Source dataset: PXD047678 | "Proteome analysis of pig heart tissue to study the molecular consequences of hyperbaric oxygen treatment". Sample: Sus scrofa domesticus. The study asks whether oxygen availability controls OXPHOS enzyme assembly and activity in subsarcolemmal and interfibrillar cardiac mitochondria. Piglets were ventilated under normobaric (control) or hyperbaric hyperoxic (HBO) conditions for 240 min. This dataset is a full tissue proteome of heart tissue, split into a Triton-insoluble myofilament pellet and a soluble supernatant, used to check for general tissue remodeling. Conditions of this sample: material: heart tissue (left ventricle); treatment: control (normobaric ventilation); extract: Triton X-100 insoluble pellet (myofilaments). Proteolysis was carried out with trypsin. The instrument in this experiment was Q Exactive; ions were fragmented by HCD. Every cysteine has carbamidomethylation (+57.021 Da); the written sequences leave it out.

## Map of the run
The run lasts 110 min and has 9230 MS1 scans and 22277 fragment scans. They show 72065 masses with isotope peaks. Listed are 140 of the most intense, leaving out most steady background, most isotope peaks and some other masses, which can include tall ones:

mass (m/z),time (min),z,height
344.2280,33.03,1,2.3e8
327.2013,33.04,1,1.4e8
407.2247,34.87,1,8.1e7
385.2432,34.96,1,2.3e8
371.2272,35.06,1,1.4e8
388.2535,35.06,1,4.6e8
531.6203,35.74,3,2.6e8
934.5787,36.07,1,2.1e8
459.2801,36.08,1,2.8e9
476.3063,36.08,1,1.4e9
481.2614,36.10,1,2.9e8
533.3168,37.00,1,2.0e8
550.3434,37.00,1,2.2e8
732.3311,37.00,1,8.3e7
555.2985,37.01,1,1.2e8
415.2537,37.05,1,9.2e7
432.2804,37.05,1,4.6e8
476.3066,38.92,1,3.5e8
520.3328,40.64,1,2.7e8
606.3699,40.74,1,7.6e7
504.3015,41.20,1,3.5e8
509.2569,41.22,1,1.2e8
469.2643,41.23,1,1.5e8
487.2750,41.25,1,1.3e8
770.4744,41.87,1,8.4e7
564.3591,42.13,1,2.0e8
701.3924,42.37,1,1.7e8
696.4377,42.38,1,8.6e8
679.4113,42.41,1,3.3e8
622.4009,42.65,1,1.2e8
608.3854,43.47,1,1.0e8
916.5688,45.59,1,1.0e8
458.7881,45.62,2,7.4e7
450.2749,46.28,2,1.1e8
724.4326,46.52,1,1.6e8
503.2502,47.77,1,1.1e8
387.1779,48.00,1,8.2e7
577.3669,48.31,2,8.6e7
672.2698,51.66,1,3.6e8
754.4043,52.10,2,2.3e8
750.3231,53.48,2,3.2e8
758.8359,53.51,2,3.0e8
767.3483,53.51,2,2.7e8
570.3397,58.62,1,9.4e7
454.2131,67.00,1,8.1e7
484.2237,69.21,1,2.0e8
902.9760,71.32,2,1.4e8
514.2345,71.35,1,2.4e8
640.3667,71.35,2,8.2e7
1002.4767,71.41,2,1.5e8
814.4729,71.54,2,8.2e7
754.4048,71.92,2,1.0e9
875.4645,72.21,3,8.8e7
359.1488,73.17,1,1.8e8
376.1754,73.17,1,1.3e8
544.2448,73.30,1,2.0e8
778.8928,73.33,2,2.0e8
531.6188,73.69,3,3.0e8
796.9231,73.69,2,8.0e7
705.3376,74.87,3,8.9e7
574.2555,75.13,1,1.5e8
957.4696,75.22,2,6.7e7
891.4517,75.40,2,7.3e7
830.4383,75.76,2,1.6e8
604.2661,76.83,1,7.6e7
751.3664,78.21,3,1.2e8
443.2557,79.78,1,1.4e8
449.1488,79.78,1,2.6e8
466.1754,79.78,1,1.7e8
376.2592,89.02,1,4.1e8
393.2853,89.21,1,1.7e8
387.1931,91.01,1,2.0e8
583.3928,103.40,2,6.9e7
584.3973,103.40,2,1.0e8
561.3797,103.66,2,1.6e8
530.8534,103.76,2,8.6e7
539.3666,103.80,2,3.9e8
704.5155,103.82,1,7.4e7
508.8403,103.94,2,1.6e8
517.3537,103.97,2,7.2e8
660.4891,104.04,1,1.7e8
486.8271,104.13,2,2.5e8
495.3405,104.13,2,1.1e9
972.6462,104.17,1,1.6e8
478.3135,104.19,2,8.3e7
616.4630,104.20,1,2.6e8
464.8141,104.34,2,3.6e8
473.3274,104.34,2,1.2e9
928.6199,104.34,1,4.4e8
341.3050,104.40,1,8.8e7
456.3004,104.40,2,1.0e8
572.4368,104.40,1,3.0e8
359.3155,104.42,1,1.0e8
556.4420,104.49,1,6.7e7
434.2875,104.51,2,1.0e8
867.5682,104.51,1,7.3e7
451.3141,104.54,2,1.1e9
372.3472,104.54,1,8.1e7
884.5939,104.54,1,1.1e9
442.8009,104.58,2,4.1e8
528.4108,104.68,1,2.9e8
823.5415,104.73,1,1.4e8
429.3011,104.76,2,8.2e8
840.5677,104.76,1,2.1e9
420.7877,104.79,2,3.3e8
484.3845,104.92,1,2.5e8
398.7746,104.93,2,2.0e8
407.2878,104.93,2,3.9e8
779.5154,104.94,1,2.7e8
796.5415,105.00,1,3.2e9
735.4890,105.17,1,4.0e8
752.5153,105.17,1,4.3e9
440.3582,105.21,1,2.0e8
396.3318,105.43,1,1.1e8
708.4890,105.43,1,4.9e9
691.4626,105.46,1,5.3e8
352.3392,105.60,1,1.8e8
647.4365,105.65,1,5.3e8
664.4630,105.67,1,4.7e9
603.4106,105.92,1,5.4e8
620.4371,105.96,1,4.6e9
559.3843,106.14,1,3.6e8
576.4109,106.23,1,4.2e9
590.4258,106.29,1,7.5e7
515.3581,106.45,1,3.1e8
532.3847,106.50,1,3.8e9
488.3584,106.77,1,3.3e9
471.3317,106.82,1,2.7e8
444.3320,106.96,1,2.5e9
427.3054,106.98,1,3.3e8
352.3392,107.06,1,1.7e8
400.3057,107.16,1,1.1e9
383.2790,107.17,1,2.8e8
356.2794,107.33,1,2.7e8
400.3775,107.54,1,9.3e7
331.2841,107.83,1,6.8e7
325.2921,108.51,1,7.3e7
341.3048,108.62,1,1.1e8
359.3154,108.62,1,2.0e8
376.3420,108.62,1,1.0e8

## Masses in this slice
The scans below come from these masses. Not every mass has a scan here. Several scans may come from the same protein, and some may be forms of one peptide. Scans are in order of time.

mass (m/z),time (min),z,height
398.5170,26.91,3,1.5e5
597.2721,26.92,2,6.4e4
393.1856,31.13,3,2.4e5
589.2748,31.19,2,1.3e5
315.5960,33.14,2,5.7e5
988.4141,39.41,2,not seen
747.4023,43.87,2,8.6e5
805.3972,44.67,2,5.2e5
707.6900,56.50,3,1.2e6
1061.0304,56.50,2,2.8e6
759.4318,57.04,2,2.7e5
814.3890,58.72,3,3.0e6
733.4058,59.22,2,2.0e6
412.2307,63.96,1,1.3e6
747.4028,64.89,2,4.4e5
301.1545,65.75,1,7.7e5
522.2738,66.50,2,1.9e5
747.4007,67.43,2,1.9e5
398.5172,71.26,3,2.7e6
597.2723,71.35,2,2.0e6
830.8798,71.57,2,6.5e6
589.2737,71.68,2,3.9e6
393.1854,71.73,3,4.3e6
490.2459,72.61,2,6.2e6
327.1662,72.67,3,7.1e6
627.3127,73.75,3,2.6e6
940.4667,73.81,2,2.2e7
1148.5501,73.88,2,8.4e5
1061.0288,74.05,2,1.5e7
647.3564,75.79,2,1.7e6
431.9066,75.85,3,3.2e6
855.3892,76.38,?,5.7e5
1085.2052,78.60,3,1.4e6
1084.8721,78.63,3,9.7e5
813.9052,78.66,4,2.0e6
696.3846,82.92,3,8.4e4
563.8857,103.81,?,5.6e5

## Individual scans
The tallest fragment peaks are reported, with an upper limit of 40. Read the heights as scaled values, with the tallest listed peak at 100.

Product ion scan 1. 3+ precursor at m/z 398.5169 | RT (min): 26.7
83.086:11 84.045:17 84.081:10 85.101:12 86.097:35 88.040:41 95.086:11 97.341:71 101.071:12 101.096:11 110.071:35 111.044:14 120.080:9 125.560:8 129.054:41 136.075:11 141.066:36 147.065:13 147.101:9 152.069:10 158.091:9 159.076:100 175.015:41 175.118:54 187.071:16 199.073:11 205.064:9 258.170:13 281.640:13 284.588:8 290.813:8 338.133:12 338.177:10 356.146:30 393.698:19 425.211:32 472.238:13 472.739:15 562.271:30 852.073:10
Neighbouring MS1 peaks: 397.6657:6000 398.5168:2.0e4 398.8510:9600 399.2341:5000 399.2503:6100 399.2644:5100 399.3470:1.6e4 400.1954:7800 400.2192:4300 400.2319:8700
Peptide candidates:
1. DAGM(+15.99)QLHSYR (high, 99%)
Source protein: Aspartate aminotransferase, mitochondrial (GOT2, P00506)
Matched peaks:
- imm. Q-NH3, 84.045
- imm. L/I, 86.097
- a1+, 88.040
- imm. Q, 101.071
- imm. H, 110.071
- imm. Y, 136.075
- y1-NH3+, 158.091
- a2+, 159.076
- y1+, 175.118
- b2+, 187.071
- int GM(+15.99), 205.064
- y4++, 281.640
- y2+, 338.177
- y6-NH3++, 393.698
- y3+, 425.211
- y4+, 562.271

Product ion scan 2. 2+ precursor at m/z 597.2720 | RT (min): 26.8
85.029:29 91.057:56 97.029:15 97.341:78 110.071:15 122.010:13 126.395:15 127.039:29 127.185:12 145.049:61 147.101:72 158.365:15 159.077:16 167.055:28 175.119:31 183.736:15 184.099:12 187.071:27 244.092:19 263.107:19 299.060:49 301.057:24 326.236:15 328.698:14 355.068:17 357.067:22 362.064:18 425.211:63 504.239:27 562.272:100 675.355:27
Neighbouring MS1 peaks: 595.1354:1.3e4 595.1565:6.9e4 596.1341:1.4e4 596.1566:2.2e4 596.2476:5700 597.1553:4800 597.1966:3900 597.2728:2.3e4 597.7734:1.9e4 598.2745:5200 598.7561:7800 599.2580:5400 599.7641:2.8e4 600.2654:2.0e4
The same neutral mass as scan 1, at another charge and at about the same time. Shared peaks include scan 1's b2+, y1+, y3+ and y4+.
Peptide candidates:
1. DAGM(+15.99)QLHSYR (high, 99%)
Source protein: Aspartate aminotransferase, mitochondrial (GOT2, P00506)
Matched peaks:
- imm. H, 110.071
- a2+, 159.077
- y1+, 175.119
- b2+, 187.071
- b3+, 244.092
- y3+, 425.211
- y8++, 504.239
- y4+, 562.272
- y5+, 675.355

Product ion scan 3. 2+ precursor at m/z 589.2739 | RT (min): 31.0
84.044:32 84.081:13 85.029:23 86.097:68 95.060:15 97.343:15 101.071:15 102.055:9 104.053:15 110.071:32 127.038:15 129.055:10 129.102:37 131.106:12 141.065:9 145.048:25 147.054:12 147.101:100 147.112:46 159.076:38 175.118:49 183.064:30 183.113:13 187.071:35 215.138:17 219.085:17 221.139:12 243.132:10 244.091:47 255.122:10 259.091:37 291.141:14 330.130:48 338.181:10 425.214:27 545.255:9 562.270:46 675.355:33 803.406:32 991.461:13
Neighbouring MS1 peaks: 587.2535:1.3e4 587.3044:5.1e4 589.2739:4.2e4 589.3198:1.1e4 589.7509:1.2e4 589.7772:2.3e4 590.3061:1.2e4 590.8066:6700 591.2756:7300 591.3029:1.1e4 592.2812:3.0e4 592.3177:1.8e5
Compared with scan 1, this peptide measures about 16.00 Da lighter. The peaks in common include that scan's b2+, y1+, y2+, y3+ and y4+.
Peptide candidates:
1. DAGMQLHSYR (high, 99%)
Source protein: Aspartate aminotransferase, mitochondrial (GOT2, P00506)
Matched peaks:
- imm. Q-NH3, 84.044
- imm. L/I, 86.097
- imm. Q, 101.071
- imm. M, 104.053
- imm. H, 110.071
- a2+, 159.076
- y1+, 175.118
- b2+, 187.071
- b3+, 244.091
- y2+, 338.181
- y3+, 425.214
- y4+, 562.270
- y5+, 675.355
- y6+, 803.406

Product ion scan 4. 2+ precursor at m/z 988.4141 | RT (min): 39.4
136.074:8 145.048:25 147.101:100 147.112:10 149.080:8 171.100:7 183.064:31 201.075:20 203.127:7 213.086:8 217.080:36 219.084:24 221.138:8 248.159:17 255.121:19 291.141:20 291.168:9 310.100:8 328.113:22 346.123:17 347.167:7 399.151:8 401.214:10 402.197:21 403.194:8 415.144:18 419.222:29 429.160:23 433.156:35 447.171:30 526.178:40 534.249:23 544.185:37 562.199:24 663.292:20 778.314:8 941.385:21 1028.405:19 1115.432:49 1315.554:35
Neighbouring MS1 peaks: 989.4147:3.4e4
Peptide candidates:
1. (+42.01)-STDTDVSLSSYDEDQGSK (high, 99%)
Source protein: HIG1 hypoxia inducible domain family member 1A (HIGD1A, A0A8D0W5D7)
Matched peaks:
- imm. Y, 136.074
- y1+, 147.112
- b2-H2O+, 213.086
- int TD, 217.080
- y3+, 291.168
- b3-H2O+, 328.113
- b3+, 346.123
- y4-H2O+, 401.214
- y4-NH3+, 402.197
- y4+, 419.222
- b4-H2O+, 429.160
- int TDTD, 433.156
- b4+, 447.171
- y5+, 534.249
- b5-H2O+, 544.185
- b5+, 562.199
- y6+, 663.292
- y7+, 778.314
- y8+, 941.385
- y9+, 1028.405
- y10+, 1115.432
- y12+, 1315.554

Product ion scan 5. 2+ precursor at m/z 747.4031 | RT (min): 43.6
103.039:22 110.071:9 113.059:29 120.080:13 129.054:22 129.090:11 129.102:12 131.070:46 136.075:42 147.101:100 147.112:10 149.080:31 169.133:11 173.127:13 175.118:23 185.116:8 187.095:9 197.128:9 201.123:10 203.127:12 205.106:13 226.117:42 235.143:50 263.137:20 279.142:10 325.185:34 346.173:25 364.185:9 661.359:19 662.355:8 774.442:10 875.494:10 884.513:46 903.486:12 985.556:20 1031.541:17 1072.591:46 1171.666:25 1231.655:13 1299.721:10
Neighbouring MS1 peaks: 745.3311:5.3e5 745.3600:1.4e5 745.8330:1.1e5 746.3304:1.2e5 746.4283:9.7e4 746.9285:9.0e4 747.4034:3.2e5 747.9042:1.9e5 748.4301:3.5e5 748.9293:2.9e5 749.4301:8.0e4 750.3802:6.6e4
Peptide candidates:
1. YVTVQT(+27.99)ISGTGALR (fairly high, 90%)
Source protein: Aspartate aminotransferase, mitochondrial (GOT2, P00506)
Matched peaks:
- imm. Y, 136.075
- y1+, 175.118
- a2+, 235.143
- b2+, 263.137
- b3-H2O+, 346.173
- b3+, 364.185
- y7+, 661.359
- y8+, 774.442
- y9+, 903.486
- y10+, 1031.541
- y12+, 1231.655

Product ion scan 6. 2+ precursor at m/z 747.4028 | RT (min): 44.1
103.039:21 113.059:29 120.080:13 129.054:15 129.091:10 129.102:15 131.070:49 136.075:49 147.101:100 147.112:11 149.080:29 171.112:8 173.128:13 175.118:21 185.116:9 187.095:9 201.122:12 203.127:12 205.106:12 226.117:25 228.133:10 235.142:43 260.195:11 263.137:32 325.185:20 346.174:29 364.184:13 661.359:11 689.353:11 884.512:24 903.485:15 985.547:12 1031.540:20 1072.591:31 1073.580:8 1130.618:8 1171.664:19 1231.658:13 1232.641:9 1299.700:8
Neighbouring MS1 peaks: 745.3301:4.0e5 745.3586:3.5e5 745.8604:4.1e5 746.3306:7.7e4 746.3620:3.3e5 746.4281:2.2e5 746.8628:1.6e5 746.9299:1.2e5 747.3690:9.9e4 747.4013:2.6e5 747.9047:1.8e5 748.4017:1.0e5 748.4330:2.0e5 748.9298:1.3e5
Peptide candidates:
1. YVTVQTIS(+27.99)GTGALR (very low, 20%)
2. YVTVQTISGT(+27.99)GALR (very low, 10%)
3. YVTVQT(+27.99)ISGTGALR (very low, 10%)
Source protein: Aspartate aminotransferase, mitochondrial (GOT2, P00506), if the peptide is right
Matched peaks for the leading candidate:
- imm. Y, 136.075
- y1+, 175.118
- a2+, 235.142
- b2+, 263.137
- b3-H2O+, 346.174
- b3+, 364.184
- y7+, 689.353
- y9+, 903.485
- y10+, 1031.540
- y11+, 1130.618
- y12+, 1231.658

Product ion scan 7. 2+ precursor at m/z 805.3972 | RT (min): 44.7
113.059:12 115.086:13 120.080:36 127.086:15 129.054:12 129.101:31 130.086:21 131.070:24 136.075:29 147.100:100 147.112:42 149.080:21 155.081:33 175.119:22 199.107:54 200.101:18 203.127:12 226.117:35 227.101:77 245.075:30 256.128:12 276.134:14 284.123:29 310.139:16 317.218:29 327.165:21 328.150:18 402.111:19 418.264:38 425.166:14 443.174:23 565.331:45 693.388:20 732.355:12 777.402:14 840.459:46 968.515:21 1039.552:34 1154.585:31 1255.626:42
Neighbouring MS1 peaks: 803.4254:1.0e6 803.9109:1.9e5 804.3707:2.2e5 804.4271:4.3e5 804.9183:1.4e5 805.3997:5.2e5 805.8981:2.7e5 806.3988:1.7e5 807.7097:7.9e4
Peptide candidates:
1. AGPETDAQFQFTGIK (high, 99%)
Source protein: ATP synthase membrane subunit k (ATP5MK, A0A4X1TN07)
Matched peaks:
- imm. F, 120.080
- y1-H2O+, 129.101
- y1-NH3+, 130.086
- y1+, 147.112
- b3+, 226.117
- int GPE, 284.123
- int PET-H2O, 310.139
- y3+, 317.218
- int PET, 328.150
- y4+, 418.264
- int PETD, 443.174
- y5+, 565.331
- y6+, 693.388
- y13-H2O++, 732.355
- y7+, 840.459
- y8+, 968.515
- y9+, 1039.552
- y10+, 1154.585
- y11+, 1255.626

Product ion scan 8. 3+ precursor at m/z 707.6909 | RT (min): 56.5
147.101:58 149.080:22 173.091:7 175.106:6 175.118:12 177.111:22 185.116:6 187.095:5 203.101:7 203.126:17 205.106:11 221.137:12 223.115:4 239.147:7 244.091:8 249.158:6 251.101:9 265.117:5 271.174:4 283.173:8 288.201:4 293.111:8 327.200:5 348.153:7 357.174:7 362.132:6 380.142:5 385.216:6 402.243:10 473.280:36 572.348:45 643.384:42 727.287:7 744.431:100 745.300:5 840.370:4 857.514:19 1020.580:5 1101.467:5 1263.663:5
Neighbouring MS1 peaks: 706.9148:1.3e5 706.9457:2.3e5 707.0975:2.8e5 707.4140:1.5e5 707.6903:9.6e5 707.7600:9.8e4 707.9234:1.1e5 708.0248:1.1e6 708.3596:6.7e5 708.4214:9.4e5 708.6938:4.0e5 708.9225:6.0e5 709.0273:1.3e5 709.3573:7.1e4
Peptide candidates:
1. TTYESYLGADYITAVANLR (high, 99%)
Source protein: Serotransferrin (TF, P09571)
Matched peaks:
- int TA, 173.091
- a2+, 175.106
- y1+, 175.118
- b2+, 203.101
- int GAD, 244.091
- int SY, 251.101
- int TY, 265.117
- y2-NH3+, 271.174
- y2+, 288.201
- int YE, 293.111
- b3-H2O+, 348.153
- int LGAD, 357.174
- int YES-H2O, 362.132
- int YES, 380.142
- y3-NH3+, 385.216
- y3+, 402.243
- y4+, 473.280
- y5+, 572.348
- y6+, 643.384
- b6-H2O+, 727.287
- y7+, 744.431
- b6+, 745.300
- b7-H2O+, 840.370
- y8+, 857.514
- y9+, 1020.580
- b10+, 1101.467
- y12+, 1263.663

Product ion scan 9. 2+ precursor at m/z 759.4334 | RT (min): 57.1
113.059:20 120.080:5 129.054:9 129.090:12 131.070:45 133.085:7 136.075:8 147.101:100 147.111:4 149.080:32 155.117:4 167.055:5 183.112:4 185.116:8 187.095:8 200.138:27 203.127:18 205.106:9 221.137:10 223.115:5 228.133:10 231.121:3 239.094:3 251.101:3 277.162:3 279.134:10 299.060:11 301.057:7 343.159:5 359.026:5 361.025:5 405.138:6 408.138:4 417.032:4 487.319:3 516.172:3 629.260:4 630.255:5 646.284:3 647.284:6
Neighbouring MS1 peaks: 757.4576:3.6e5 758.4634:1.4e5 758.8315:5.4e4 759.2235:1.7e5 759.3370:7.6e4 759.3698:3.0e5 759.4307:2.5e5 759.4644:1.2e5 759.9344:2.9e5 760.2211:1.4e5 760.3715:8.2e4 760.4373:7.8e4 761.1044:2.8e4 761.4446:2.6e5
Peptide candidates:
1. NIDYEIVAINLIK (fairly high, 90%)
Source protein: maleylacetoacetate isomerase (GSTZ1, A0A8D1MYG3)
Matched peaks:
- imm. Y, 136.075
- y1+, 147.111
- a2+, 200.138
- b2+, 228.133
- b3+, 343.159
- y4+, 487.319

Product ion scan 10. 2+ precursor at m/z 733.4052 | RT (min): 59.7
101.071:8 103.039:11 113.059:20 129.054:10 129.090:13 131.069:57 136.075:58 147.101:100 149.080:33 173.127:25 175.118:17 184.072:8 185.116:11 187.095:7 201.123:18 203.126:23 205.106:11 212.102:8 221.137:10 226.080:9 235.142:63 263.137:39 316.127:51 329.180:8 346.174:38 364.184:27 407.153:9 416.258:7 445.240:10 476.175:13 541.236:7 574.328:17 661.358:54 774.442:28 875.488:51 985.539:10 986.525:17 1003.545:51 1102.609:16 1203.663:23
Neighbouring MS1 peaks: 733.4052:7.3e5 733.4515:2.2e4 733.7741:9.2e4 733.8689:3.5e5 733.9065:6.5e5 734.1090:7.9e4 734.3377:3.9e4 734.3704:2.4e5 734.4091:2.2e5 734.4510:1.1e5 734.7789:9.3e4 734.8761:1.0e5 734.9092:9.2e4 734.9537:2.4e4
Against scan 5, this peptide measures about 28.00 Da lighter. Shared peaks include scan 5's b2+, b3+, y1+, y7+ and y8+. Moved by the same mass: that scan's y9+ to 875.488, y10+ to 1003.545, y12+ to 1203.663.
Peptide candidates:
1. YVTVQTISGTGALR (high, 99%)
Source protein: Aspartate aminotransferase, mitochondrial (GOT2, P00506)
Matched peaks:
- imm. Q, 101.071
- imm. Y, 136.075
- int VT-CO, 173.127
- y1+, 175.118
- int VT, 201.123
- a2+, 235.142
- b2+, 263.137
- int TVQ, 329.180
- b3-H2O+, 346.174
- b3+, 364.184
- y4+, 416.258
- b4-H2O+, 445.240
- y6+, 574.328
- y7+, 661.358
- y8+, 774.442
- y9+, 875.488
- y10-H2O+, 985.539
- y10-NH3+, 986.525
- y10+, 1003.545
- y11+, 1102.609
- y12+, 1203.663

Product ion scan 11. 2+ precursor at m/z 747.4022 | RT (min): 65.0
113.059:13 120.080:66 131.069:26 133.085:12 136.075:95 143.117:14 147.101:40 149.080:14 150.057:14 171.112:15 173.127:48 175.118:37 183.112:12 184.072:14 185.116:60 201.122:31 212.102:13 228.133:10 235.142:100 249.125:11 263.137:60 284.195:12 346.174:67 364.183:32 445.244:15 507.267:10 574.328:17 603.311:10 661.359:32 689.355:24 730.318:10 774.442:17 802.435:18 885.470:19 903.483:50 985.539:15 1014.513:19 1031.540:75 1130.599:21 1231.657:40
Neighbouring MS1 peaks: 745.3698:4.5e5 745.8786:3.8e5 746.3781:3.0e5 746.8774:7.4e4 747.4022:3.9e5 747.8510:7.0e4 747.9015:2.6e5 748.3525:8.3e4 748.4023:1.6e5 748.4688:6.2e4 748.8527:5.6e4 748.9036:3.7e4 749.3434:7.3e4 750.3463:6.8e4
Same precursor as scan 5, but 21 min later. A modification may sit on another residue here, which would move the fragments between the two sites. The peaks in common include scan 5's b2+, b3+, y1+, y9+, y10+ and y12+.
Peptide candidates:
1. YVTVQTIS(+27.99)GTGALR (low, 50%)
2. YVTVQT(+27.99)ISGTGALR (very low, 35%)
Source protein: Aspartate aminotransferase, mitochondrial (GOT2, P00506)
Matched peaks for the leading candidate:
- imm. Y, 136.075
- int VT-CO, 173.127
- y1+, 175.118
- int VT-H2O, 183.112
- int VT, 201.122
- int VQ, 228.133
- a2+, 235.142
- b2+, 263.137
- b3-H2O+, 346.174
- b3+, 364.183
- b4-H2O+, 445.244
- y10-H2O++, 507.267
- y6+, 574.328
- y7+, 689.355
- y8+, 802.435
- y9-H2O+, 885.470
- y9+, 903.483
- y10-NH3+, 1014.513
- y10+, 1031.540
- y11+, 1130.599
- y12+, 1231.657

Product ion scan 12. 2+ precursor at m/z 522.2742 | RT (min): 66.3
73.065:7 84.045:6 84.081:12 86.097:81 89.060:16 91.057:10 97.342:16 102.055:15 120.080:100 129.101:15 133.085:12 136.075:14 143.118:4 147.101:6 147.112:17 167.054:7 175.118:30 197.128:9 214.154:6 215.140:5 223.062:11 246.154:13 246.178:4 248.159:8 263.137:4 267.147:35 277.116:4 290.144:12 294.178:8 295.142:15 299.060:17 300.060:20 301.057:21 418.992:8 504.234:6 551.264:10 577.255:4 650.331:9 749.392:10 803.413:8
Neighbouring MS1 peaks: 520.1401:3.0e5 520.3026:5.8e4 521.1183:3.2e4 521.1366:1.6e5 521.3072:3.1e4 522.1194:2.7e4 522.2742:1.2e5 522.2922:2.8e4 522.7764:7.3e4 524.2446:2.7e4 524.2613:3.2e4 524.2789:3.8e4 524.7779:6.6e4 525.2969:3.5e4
Peptide candidates:
1. FFVVSSETK (high, 99%)
Source protein: Basigin (BSG, A0A0B8RT65)
Matched peaks:
- imm. E-H2O, 84.045
- imm. K-NH3, 84.081
- imm. E, 102.055
- imm. F, 120.080
- y1-H2O+, 129.101
- y1+, 147.112
- y2+, 248.159
- a2+, 267.147
- b2+, 295.142
- y5+, 551.264
- y6+, 650.331
- y7+, 749.392

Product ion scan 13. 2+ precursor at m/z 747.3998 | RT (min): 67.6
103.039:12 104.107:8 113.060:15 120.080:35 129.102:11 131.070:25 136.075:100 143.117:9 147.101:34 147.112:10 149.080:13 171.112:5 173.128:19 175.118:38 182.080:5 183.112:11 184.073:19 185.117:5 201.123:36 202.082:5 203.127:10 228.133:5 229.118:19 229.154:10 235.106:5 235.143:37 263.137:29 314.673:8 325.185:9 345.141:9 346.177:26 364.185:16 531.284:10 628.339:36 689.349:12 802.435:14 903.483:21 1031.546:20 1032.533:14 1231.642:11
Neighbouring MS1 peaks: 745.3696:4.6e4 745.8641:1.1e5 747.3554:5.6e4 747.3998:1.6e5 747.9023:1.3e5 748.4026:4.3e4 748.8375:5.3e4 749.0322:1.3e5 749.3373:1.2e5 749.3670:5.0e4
Same precursor as scan 5, but 24 min later. A modification may sit on another residue here, which would move the fragments between the two sites. Shared peaks include scan 5's b2+, b3+, y1+, y9+, y10+ and y12+.
Peptide candidates:
1. YVTVQTIS(+27.99)GTGALR (low, 55%)
2. YVTVQTISGT(+27.99)GALR (very low, 30%)
Source protein: Aspartate aminotransferase, mitochondrial (GOT2, P00506)
Matched peaks for the leading candidate:
- imm. Y, 136.075
- int VT-CO, 173.128
- y1+, 175.118
- int VT-H2O, 183.112
- int VT, 201.123
- int VQ, 228.133
- int IS(+27.99), 229.118
- a2+, 235.143
- b2+, 263.137
- b3-H2O+, 346.177
- b3+, 364.185
- y7+, 689.349
- y8+, 802.435
- y9+, 903.483
- y10+, 1031.546
- y12+, 1231.642

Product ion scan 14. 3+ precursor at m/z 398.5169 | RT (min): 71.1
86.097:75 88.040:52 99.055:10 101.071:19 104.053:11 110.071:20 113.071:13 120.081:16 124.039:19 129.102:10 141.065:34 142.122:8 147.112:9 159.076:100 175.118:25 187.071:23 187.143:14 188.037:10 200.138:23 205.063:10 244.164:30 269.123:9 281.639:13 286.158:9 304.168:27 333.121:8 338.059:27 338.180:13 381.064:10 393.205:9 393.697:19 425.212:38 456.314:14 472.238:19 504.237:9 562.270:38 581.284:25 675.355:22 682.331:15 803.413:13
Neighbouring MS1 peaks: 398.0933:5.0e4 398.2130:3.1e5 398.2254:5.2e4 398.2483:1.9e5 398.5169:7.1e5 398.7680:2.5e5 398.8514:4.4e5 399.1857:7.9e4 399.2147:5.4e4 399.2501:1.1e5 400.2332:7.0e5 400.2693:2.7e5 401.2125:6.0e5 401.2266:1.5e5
Same precursor as scan 1, but 44 min later. Shared peaks include scan 1's b2+, y1+, y2+, y3+, y4+ and y4++.
Peptide candidates:
1. DAGM(+15.99)QLHSYR (high, 99%)
Source protein: Aspartate aminotransferase, mitochondrial (GOT2, P00506)
Matched peaks:
- imm. L/I, 86.097
- a1+, 88.040
- imm. Q, 101.071
- imm. M, 104.053
- imm. H, 110.071
- a2+, 159.076
- y1+, 175.118
- b2+, 187.071
- int GM(+15.99), 205.063
- y4++, 281.639
- int GM(+15.99)Q, 333.121
- y2+, 338.180
- y6-H2O++, 393.205
- y6-NH3++, 393.697
- y3+, 425.212
- y8-CH4SO++, 472.238
- y8++, 504.237
- y4+, 562.270
- y5+, 675.355
- y6+, 803.413

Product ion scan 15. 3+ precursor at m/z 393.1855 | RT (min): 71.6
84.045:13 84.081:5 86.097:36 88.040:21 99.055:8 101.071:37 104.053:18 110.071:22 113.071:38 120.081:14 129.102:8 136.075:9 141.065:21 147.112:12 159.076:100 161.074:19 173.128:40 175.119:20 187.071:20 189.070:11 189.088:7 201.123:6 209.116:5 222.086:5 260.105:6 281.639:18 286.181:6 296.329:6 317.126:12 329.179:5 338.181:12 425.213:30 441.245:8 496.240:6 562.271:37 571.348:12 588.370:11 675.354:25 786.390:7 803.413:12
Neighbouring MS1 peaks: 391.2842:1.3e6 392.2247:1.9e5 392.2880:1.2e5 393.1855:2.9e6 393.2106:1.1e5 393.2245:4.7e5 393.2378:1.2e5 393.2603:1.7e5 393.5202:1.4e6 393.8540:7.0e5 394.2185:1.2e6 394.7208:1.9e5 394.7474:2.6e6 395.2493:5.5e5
Same neutral mass as scan 3, at another charge, but 41 min later. Recurring here: scan 3's b2+, y1+, y2+, y3+, y4+, y5+ and y6+.
Peptide candidates:
1. DAGMQLHSYR (high, 99%)
Source protein: Aspartate aminotransferase, mitochondrial (GOT2, P00506)
Matched peaks:
- imm. Q-NH3, 84.045
- imm. L/I, 86.097
- a1+, 88.040
- imm. Q, 101.071
- imm. M, 104.053
- imm. H, 110.071
- imm. Y, 136.075
- a2+, 159.076
- int GM-CO, 161.074
- y1+, 175.119
- b2+, 187.071
- int GM, 189.070
- int MQ, 260.105
- y4++, 281.639
- int GMQ, 317.126
- y5-H2O++, 329.179
- y2+, 338.181
- y3+, 425.213
- y8++, 496.240
- y4+, 562.271
- y5+, 675.354
- y6-NH3+, 786.390
- y6+, 803.413

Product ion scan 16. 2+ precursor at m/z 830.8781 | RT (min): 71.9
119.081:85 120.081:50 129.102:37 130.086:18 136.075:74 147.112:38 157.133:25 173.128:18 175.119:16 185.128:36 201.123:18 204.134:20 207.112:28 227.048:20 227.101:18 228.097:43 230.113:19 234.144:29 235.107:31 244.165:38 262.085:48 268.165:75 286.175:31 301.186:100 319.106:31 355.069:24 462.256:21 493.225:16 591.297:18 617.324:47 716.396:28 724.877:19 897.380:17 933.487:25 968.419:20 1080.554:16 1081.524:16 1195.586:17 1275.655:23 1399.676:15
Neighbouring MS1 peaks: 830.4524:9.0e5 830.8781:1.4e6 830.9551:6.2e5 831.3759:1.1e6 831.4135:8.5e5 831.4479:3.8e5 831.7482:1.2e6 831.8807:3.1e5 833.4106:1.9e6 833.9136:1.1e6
Peptide candidates:
1. TCGFDFTGALEDISK (high, 99%)
Source protein: Aspartate aminotransferase, mitochondrial (GOT2, P00506)
Matched peaks:
- imm. F, 120.081
- y1-H2O+, 129.102
- y1-NH3+, 130.086
- y1+, 147.112
- int TGA, 230.113
- y2+, 234.144
- b2+, 262.085
- b3+, 319.106
- y4+, 462.256
- y5+, 591.297
- y9+, 933.487
- y10+, 1080.554
- y11+, 1195.586
- y13+, 1399.676

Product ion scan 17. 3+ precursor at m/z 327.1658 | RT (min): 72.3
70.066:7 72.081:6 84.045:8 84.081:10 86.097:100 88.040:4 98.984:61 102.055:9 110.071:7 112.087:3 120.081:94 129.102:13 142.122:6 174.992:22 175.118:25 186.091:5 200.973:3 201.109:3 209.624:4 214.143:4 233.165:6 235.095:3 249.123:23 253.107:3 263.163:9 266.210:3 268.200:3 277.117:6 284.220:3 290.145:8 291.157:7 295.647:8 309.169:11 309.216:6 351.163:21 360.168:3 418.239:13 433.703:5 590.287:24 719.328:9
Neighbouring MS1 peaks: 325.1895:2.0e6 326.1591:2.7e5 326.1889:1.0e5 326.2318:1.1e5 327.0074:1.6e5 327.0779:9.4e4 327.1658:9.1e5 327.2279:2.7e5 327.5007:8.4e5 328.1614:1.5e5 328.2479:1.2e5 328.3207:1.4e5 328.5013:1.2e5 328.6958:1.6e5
Peptide candidates:
1. LFEGDKDR (high, 99%)
Source protein: Glucose-6-phosphate isomerase (GPI, P08059)
Matched peaks:
- imm. E-H2O, 84.045
- imm. K-NH3, 84.081
- imm. L/I, 86.097
- imm. D, 88.040
- imm. E, 102.055
- imm. R-NH3, 112.087
- imm. F, 120.081
- y1+, 175.118
- y3-NH3++, 201.109
- y3++, 209.624
- a2+, 233.165
- int FE-CO, 249.123
- int FE, 277.117
- y2+, 290.145
- y5++, 295.647
- y6-H2O++, 351.163
- y6++, 360.168
- y3+, 418.239
- y7++, 433.703
- y5+, 590.287
- y6+, 719.328

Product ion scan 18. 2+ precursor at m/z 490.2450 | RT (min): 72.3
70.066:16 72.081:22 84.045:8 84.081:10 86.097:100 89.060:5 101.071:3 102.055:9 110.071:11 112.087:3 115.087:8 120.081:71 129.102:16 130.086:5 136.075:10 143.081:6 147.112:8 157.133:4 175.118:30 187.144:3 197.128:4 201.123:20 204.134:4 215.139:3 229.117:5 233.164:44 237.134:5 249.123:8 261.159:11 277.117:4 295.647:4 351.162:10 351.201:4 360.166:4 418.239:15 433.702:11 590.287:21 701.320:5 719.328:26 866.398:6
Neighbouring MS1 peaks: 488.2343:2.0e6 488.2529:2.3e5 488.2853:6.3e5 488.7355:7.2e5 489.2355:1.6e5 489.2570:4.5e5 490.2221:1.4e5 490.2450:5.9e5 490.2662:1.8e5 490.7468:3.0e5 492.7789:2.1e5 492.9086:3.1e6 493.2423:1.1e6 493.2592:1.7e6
Same neutral mass as scan 17, in a different charge state and at about the same time. The peaks in common include that scan's y1+, y3+, y5+, y5++, y6+, y6++ and y7++.
Peptide candidates:
1. LFEGDKDR (high, 99%)
Source protein: Glucose-6-phosphate isomerase (GPI, P08059)
Matched peaks:
- imm. E-H2O, 84.045
- imm. K-NH3, 84.081
- imm. L/I, 86.097
- imm. E, 102.055
- imm. R-NH3, 112.087
- imm. F, 120.081
- y1+, 175.118
- a2+, 233.164
- int FE-CO, 249.123
- b2+, 261.159
- int FE, 277.117
- y5++, 295.647
- y6-H2O++, 351.162
- y6++, 360.166
- y3+, 418.239
- y7++, 433.702
- y5+, 590.287
- y6-H2O+, 701.320
- y6+, 719.328
- y7+, 866.398

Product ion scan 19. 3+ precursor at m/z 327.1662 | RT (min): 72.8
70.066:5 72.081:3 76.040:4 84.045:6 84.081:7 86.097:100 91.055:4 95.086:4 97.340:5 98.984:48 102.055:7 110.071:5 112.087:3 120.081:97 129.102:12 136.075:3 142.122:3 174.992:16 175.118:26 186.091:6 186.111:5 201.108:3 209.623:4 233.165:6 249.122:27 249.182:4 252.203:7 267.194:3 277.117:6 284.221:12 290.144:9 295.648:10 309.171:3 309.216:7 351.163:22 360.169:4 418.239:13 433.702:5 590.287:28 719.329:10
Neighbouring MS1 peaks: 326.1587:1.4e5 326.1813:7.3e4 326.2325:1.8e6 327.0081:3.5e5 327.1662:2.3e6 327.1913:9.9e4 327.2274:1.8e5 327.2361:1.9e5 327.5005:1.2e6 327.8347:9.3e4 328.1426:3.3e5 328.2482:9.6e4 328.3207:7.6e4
The same precursor as scan 17. Recurring here: scan 17's y2+, y3+, y3++, y5+, y5++, y6+, y6++ and y7++.
Peptide candidates:
1. LFEGDKDR (high, 99%)
Source protein: Glucose-6-phosphate isomerase (GPI, P08059)
Matched peaks:
- imm. E-H2O, 84.045
- imm. K-NH3, 84.081
- imm. L/I, 86.097
- imm. E, 102.055
- imm. R-NH3, 112.087
- imm. F, 120.081
- y1+, 175.118
- y3-NH3++, 201.108
- y3++, 209.623
- a2+, 233.165
- int FE-CO, 249.122
- int FE, 277.117
- y2+, 290.144
- y5++, 295.648
- y6-H2O++, 351.163
- y6++, 360.169
- y3+, 418.239
- y7++, 433.702
- y5+, 590.287
- y6+, 719.329

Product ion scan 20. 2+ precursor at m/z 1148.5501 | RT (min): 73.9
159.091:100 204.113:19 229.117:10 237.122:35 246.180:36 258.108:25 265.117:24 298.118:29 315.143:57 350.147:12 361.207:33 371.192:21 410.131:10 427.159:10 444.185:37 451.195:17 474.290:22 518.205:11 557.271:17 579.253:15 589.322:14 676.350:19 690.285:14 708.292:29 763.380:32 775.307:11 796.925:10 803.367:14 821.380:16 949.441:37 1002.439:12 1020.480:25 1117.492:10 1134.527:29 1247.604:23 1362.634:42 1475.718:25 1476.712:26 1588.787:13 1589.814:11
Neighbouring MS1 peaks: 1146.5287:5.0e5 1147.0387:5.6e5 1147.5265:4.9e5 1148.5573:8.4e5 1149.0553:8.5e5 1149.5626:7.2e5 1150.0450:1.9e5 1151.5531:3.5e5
Peptide candidates:
1. TYWQELIDLNAGESSDIDVK (high, 99%)
Source protein: [Pyruvate dehydrogenase [acetyl-transferring]]-phosphatase 1, mitochondrial (PDP1, A0A8D0SUB9)
Matched peaks:
- imm. W, 159.091
- int ID, 229.117
- a2+, 237.122
- y2+, 246.180
- int QE, 258.108
- b2+, 265.117
- int WQ, 315.143
- int YW, 350.147
- y3+, 361.207
- int QEL, 371.192
- int WQE, 444.185
- b3+, 451.195
- y4+, 474.290
- int WQEL, 557.271
- b4+, 579.253
- y5+, 589.322
- y6+, 676.350
- b5-H2O+, 690.285
- b5+, 708.292
- y7+, 763.380
- b6-H2O+, 803.367
- b6+, 821.380
- y9+, 949.441
- y10+, 1020.480
- y11-NH3+, 1117.492
- y11+, 1134.527
- y12+, 1247.604
- y13+, 1362.634
- y14+, 1475.718
- y14+ M+1, 1476.712
- y15+, 1588.787

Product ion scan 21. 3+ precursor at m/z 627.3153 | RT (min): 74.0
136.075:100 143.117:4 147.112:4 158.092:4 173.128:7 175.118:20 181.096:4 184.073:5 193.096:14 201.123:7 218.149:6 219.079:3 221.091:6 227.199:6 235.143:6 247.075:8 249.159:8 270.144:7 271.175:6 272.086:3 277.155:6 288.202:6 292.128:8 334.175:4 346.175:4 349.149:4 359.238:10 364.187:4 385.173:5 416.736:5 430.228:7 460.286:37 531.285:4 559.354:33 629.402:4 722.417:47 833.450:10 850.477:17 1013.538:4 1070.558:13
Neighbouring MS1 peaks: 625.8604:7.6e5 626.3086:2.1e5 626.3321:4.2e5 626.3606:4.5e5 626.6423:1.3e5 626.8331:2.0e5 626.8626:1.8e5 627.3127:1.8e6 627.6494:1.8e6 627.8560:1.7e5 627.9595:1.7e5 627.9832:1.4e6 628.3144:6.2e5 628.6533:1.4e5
Peptide candidates:
1. MDSSLYLGYQYVTALR (high, 99%)
Source protein: Serotransferrin (TF, P09571)
Matched peaks:
- imm. Y, 136.075
- y1-NH3+, 158.092
- int SL-CO, 173.128
- y1+, 175.118
- int GY-CO, 193.096
- int SL, 201.123
- a2+, 219.079
- int GY, 221.091
- b2+, 247.075
- int LY-CO, 249.159
- y2-NH3+, 271.175
- int LY, 277.155
- y2+, 288.202
- int YQ, 292.128
- int YLG, 334.175
- int SLY-H2O, 346.175
- int GYQ, 349.149
- y3+, 359.238
- int SLY, 364.187
- y7-H2O++, 416.736
- y4+, 460.286
- y5+, 559.354
- y6+, 722.417
- y7-NH3+, 833.450
- y7+, 850.477
- y8+, 1013.538
- y9+, 1070.558

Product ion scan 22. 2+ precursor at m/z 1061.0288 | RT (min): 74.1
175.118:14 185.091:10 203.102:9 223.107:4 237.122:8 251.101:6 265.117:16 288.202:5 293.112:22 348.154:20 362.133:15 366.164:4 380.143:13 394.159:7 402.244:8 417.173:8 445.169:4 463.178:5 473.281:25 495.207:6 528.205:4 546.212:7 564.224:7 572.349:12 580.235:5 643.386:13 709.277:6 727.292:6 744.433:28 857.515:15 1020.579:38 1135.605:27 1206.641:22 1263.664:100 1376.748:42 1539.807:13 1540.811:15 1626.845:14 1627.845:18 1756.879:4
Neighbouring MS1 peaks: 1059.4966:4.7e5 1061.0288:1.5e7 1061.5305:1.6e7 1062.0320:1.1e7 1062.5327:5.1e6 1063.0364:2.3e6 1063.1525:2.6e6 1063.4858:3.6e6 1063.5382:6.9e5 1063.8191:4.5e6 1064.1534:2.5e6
Same neutral mass as scan 8, in a different charge state, but 18 min later. Recurring here: scan 8's y3+, y4+, y5+, y6+, y7+, y8+, y9+ and y12+.
Peptide candidates:
1. TTYESYLGADYITAVANLR (high, 99%)
Source protein: Serotransferrin (TF, P09571)
Matched peaks:
- y1+, 175.118
- b2-H2O+, 185.091
- b2+, 203.102
- int SY-CO, 223.107
- int TY-CO, 237.122
- int SY, 251.101
- int TY, 265.117
- y2+, 288.202
- int YE, 293.112
- b3-H2O+, 348.154
- int YES-H2O, 362.133
- b3+, 366.164
- int YES, 380.143
- int TYE, 394.159
- y3+, 402.244
- y4+, 473.281
- b4+, 495.207
- b5-H2O+, 564.224
- y5+, 572.349
- y6+, 643.386
- b6-H2O+, 727.292
- y7+, 744.433
- y8+, 857.515
- y9+, 1020.579
- y10+, 1135.605
- y11+, 1206.641
- y12+, 1263.664
- y13+, 1376.748
- y14+, 1539.807
- y14+ M+1, 1540.811
- y15+, 1626.845
- y15+ M+1, 1627.845

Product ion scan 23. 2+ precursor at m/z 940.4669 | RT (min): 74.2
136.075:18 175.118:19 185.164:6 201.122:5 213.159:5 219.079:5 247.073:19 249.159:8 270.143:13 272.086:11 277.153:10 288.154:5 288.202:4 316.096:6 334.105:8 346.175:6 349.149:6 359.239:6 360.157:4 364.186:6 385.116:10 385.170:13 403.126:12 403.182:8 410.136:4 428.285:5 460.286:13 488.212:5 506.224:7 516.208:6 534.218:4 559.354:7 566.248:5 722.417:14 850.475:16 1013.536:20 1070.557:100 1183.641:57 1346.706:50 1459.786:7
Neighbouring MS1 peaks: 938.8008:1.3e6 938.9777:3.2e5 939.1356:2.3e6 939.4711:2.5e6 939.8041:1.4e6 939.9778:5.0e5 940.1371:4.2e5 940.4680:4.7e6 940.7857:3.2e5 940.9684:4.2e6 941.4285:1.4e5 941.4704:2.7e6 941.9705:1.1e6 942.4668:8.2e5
The same neutral mass as scan 21, at another charge and at about the same time. Recurring here: scan 21's y2+, y3+, y4+, y5+, y6+, y7+, y8+ and y9+.
Peptide candidates:
1. MDSSLYLGYQYVTALR (high, 99%)
Source protein: Serotransferrin (TF, P09571)
Matched peaks:
- imm. Y, 136.075
- y1+, 175.118
- int SL, 201.122
- a2+, 219.079
- b2+, 247.073
- int LY-CO, 249.159
- int SSL-H2O, 270.143
- int LY, 277.153
- int SSL, 288.154
- y2+, 288.202
- b3-H2O+, 316.096
- b3+, 334.105
- int SLY-H2O, 346.175
- int GYQ, 349.149
- y3+, 359.239
- int SLY, 364.186
- b4-H2O+, 403.126
- int DSSL, 403.182
- y4+, 460.286
- a5+, 506.224
- b5-H2O+, 516.208
- b5+, 534.218
- y5+, 559.354
- y6+, 722.417
- y7+, 850.475
- y8+, 1013.536
- y9+, 1070.557
- y10+, 1183.641
- y11+, 1346.706
- y12+, 1459.786

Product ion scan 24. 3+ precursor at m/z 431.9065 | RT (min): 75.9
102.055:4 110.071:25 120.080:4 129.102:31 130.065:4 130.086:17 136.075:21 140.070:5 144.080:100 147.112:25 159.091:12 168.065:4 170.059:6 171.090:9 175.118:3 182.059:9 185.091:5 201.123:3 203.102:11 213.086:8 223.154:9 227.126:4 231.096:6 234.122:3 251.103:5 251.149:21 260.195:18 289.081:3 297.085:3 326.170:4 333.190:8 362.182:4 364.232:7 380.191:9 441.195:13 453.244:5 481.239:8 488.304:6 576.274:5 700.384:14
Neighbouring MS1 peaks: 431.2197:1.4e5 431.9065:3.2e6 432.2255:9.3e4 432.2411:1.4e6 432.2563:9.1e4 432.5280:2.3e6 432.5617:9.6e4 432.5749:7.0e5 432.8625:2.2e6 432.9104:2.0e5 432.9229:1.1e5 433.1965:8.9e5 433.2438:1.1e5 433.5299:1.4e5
Peptide candidates:
1. TELHIPDLDLK (high, 99%)
Source protein: Basigin (BSG, A0A0B8RT65)
Matched peaks:
- imm. E, 102.055
- imm. H, 110.071
- y1-H2O+, 129.102
- y1-NH3+, 130.086
- y1+, 147.112
- a2+, 203.102
- b2-H2O+, 213.086
- b2+, 231.096
- y2+, 260.195
- b3-H2O+, 326.170
- int ELH-H2O, 362.182
- int LHI, 364.232
- int ELH, 380.191
- int PDLD, 441.195
- a4+, 453.244
- b4+, 481.239
- y4+, 488.304
- y6+, 700.384

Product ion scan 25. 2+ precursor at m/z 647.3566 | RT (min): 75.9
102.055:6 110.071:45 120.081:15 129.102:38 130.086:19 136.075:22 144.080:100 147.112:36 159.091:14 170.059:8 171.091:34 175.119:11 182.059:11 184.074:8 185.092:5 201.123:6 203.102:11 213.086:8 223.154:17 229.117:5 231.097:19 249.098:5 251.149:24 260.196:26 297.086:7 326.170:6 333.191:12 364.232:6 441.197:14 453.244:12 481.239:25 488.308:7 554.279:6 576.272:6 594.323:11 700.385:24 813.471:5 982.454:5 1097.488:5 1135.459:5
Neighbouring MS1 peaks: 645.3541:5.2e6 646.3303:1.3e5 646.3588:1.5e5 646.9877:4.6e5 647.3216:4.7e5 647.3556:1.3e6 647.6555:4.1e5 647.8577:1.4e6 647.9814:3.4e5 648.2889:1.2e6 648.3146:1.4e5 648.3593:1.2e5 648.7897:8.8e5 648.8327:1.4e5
Same neutral mass as scan 24, in a different charge state and at about the same time. The peaks in common include scan 24's b2+, b4+, y1+, y2+, y4+ and y6+.
Peptide candidates:
1. TELHIPDLDLK (high, 99%)
Source protein: Basigin (BSG, A0A0B8RT65)
Matched peaks:
- imm. E, 102.055
- imm. H, 110.071
- y1-H2O+, 129.102
- y1-NH3+, 130.086
- y1+, 147.112
- a2+, 203.102
- b2-H2O+, 213.086
- b2+, 231.097
- y2+, 260.196
- b3-H2O+, 326.170
- int LHI, 364.232
- int PDLD, 441.197
- a4+, 453.244
- b4+, 481.239
- y4+, 488.308
- int PDLDL, 554.279
- b5+, 594.323
- y6+, 700.385
- y7+, 813.471

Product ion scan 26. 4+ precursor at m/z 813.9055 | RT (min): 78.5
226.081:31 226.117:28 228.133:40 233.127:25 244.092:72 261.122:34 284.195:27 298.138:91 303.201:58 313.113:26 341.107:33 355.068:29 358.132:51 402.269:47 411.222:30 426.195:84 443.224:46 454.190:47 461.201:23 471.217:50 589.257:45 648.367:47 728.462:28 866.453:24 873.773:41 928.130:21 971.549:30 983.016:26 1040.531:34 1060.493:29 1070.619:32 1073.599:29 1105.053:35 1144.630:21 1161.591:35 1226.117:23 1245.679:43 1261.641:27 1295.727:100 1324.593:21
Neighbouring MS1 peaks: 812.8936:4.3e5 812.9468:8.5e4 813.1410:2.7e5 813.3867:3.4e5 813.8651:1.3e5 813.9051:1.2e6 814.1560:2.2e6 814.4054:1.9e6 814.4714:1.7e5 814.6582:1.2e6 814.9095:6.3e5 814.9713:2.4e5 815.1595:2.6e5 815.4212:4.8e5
Peptide candidates:
1. GGENIYPAELEDFFHTHPQVQDVQVVGVK (high, 99%)
Source protein: Medium-chain acyl-CoA ligase ACSF2, mitochondrial (ACSF2, A0A8D1GYE4)
Matched peaks:
- b3-H2O+, 226.081
- int PQ, 226.117
- int NI, 228.133
- int YP-CO, 233.127
- b3+, 244.092
- int YP, 261.122
- int PAE, 298.138
- y3+, 303.201
- b4-NH3+, 341.107
- b4+, 358.132
- y4+, 402.269
- int PAEL, 411.222
- a5+, 443.224
- b5-NH3+, 454.190
- int YPAE, 461.201
- b5+, 471.217
- y12++, 648.367
- y7+, 728.462
- y23+++, 873.773
- y24+++, 928.130
- y9+, 971.549
- y17++, 983.016
- y18++, 1040.531
- y10+, 1070.619
- y19++, 1105.053
- y20++, 1161.591
- y21++, 1226.117
- y22++, 1261.641
- y12+, 1295.727

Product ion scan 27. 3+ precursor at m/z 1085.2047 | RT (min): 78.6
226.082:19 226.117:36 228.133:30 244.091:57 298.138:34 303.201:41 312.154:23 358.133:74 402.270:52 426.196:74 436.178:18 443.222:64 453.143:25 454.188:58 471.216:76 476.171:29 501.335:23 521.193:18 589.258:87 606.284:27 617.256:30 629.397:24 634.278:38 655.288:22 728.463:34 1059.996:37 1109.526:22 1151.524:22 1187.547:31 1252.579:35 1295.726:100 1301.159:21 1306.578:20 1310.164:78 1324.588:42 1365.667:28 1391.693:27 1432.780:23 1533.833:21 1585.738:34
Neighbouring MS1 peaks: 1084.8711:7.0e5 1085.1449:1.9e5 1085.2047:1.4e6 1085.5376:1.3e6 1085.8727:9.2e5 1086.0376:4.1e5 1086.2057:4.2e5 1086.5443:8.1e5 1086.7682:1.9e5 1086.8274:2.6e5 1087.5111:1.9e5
Peptide candidates:
1. GGENIYPAELEDFFHTHPQVQDVQVVGVK as its M+1 isotope (fairly high, 90%)
Source protein: Medium-chain acyl-CoA ligase ACSF2, mitochondrial (ACSF2, A0A8D1GYE4)
Matched peaks:
- b3-H2O+, 226.082
- int PQ, 226.117
- int NI, 228.133
- b3+, 244.091
- int PAE, 298.138
- y3+, 303.201
- b4+, 358.133
- y4+, 402.270
- a5+, 443.222
- b5-NH3+, 454.188
- b5+, 471.216
- y5+, 501.335
- a6+, 606.284
- b6-NH3+, 617.256
- y6+, 629.397
- b6+, 634.278
- int PAELED, 655.288
- y7+, 728.463
- y12+, 1295.726
- y23-H2O++, 1301.159
- y23++, 1310.164
- y24++, 1391.693
- y13+, 1432.780
- y14+, 1533.833

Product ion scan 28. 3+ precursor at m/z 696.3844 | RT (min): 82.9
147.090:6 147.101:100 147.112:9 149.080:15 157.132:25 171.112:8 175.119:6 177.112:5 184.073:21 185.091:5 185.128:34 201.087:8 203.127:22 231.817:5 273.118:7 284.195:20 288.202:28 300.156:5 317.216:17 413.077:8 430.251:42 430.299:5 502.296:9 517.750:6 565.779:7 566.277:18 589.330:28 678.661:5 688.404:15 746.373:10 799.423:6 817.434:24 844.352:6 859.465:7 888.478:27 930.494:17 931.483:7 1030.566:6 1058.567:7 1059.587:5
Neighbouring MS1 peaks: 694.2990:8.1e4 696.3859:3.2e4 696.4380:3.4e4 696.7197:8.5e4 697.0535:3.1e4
Peptide candidates:
1. ALVFGEELAVAVAEVSGQLGK (high, 99%)
Source protein: Arachidonate--CoA ligase (A0A8D1UR84)
Matched peaks:
- y1+, 147.112
- a2+, 157.132
- int AV, 171.112
- b2+, 185.128
- int AE, 201.087
- int SGQ, 273.118
- b3+, 284.195
- int VAE, 300.156
- y3+, 317.216
- y5+, 502.296
- y6+, 589.330
- y7+, 688.404
- b7+, 746.373
- y8-H2O+, 799.423
- y8+, 817.434
- b8+, 859.465
- y9+, 888.478
- b9+, 930.494
- y11+, 1058.567

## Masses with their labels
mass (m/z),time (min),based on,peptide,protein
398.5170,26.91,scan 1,DAGM(+15.99)QLHSYR,GOT2
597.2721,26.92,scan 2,DAGM(+15.99)QLHSYR,GOT2
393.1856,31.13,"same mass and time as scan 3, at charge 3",DAGMQLHSYR,GOT2
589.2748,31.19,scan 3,DAGMQLHSYR,GOT2
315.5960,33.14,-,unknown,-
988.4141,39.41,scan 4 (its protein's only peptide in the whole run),(+42.01)-STDTDVSLSSYDEDQGSK,HIGD1A (rests on one peptide)
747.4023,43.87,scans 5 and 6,YVTVQT(+27.99)ISGTGALR,GOT2
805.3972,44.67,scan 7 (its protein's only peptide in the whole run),AGPETDAQFQFTGIK,ATP5MK (rests on one peptide)
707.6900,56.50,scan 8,TTYESYLGADYITAVANLR,TF
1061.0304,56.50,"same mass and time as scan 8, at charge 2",TTYESYLGADYITAVANLR,TF
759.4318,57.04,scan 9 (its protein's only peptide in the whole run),NIDYEIVAINLIK,GSTZ1 (rests on one peptide)
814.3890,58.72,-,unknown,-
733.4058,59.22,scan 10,YVTVQTISGTGALR,GOT2
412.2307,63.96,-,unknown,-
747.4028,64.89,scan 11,YVTVQTIS(+27.99)GTGALR (site uncertain),GOT2
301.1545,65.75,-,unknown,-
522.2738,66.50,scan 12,FFVVSSETK,BSG
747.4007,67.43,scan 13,YVTVQTIS(+27.99)GTGALR (site uncertain),GOT2
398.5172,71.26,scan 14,DAGM(+15.99)QLHSYR,GOT2
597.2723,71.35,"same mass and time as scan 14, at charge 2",DAGM(+15.99)QLHSYR,GOT2
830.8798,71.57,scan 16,TCGFDFTGALEDISK,GOT2
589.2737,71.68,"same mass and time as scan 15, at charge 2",DAGMQLHSYR,GOT2
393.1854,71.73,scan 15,DAGMQLHSYR,GOT2
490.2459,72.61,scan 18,LFEGDKDR,GPI
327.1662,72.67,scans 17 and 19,LFEGDKDR,GPI
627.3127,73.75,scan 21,MDSSLYLGYQYVTALR,TF
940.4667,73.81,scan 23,MDSSLYLGYQYVTALR,TF
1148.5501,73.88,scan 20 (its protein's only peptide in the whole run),TYWQELIDLNAGESSDIDVK,PDP1 (rests on one peptide)
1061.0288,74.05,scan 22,TTYESYLGADYITAVANLR,TF
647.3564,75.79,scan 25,TELHIPDLDLK,BSG
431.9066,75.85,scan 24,TELHIPDLDLK,BSG
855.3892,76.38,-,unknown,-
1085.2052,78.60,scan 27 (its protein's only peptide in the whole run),GGENIYPAELEDFFHTHPQVQDVQVVGVK as its M+1 isotope,ACSF2 (rests on one peptide)
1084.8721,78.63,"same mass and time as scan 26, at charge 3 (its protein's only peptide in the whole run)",GGENIYPAELEDFFHTHPQVQDVQVVGVK,ACSF2 (rests on one peptide)
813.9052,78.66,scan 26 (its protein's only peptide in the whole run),GGENIYPAELEDFFHTHPQVQDVQVVGVK,ACSF2 (rests on one peptide)
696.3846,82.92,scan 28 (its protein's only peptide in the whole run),ALVFGEELAVAVAEVSGQLGK,Arachidonate--CoA ligase (A0A8D1UR84) (rests on one peptide)
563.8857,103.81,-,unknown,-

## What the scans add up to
- Scans 1, 2, 3, 5, 10, 11, 13, 14, 15 and 16: 3 peptides of Aspartate aminotransferase, mitochondrial (GOT2, P00506). These scans cover residues 126-139, 171-180 and 186-200 of its 430 residues. Scan 6 may belong here too.
- Scans 8, 21, 22 and 23: 2 peptides of Serotransferrin (TF, P09571). These scans cover residues 313-328 and 653-671 of its 696 residues.
- Scans 12, 24 and 25: 2 peptides of Basigin (BSG, A0A0B8RT65). These scans cover residues 158-177 of its 269 residues.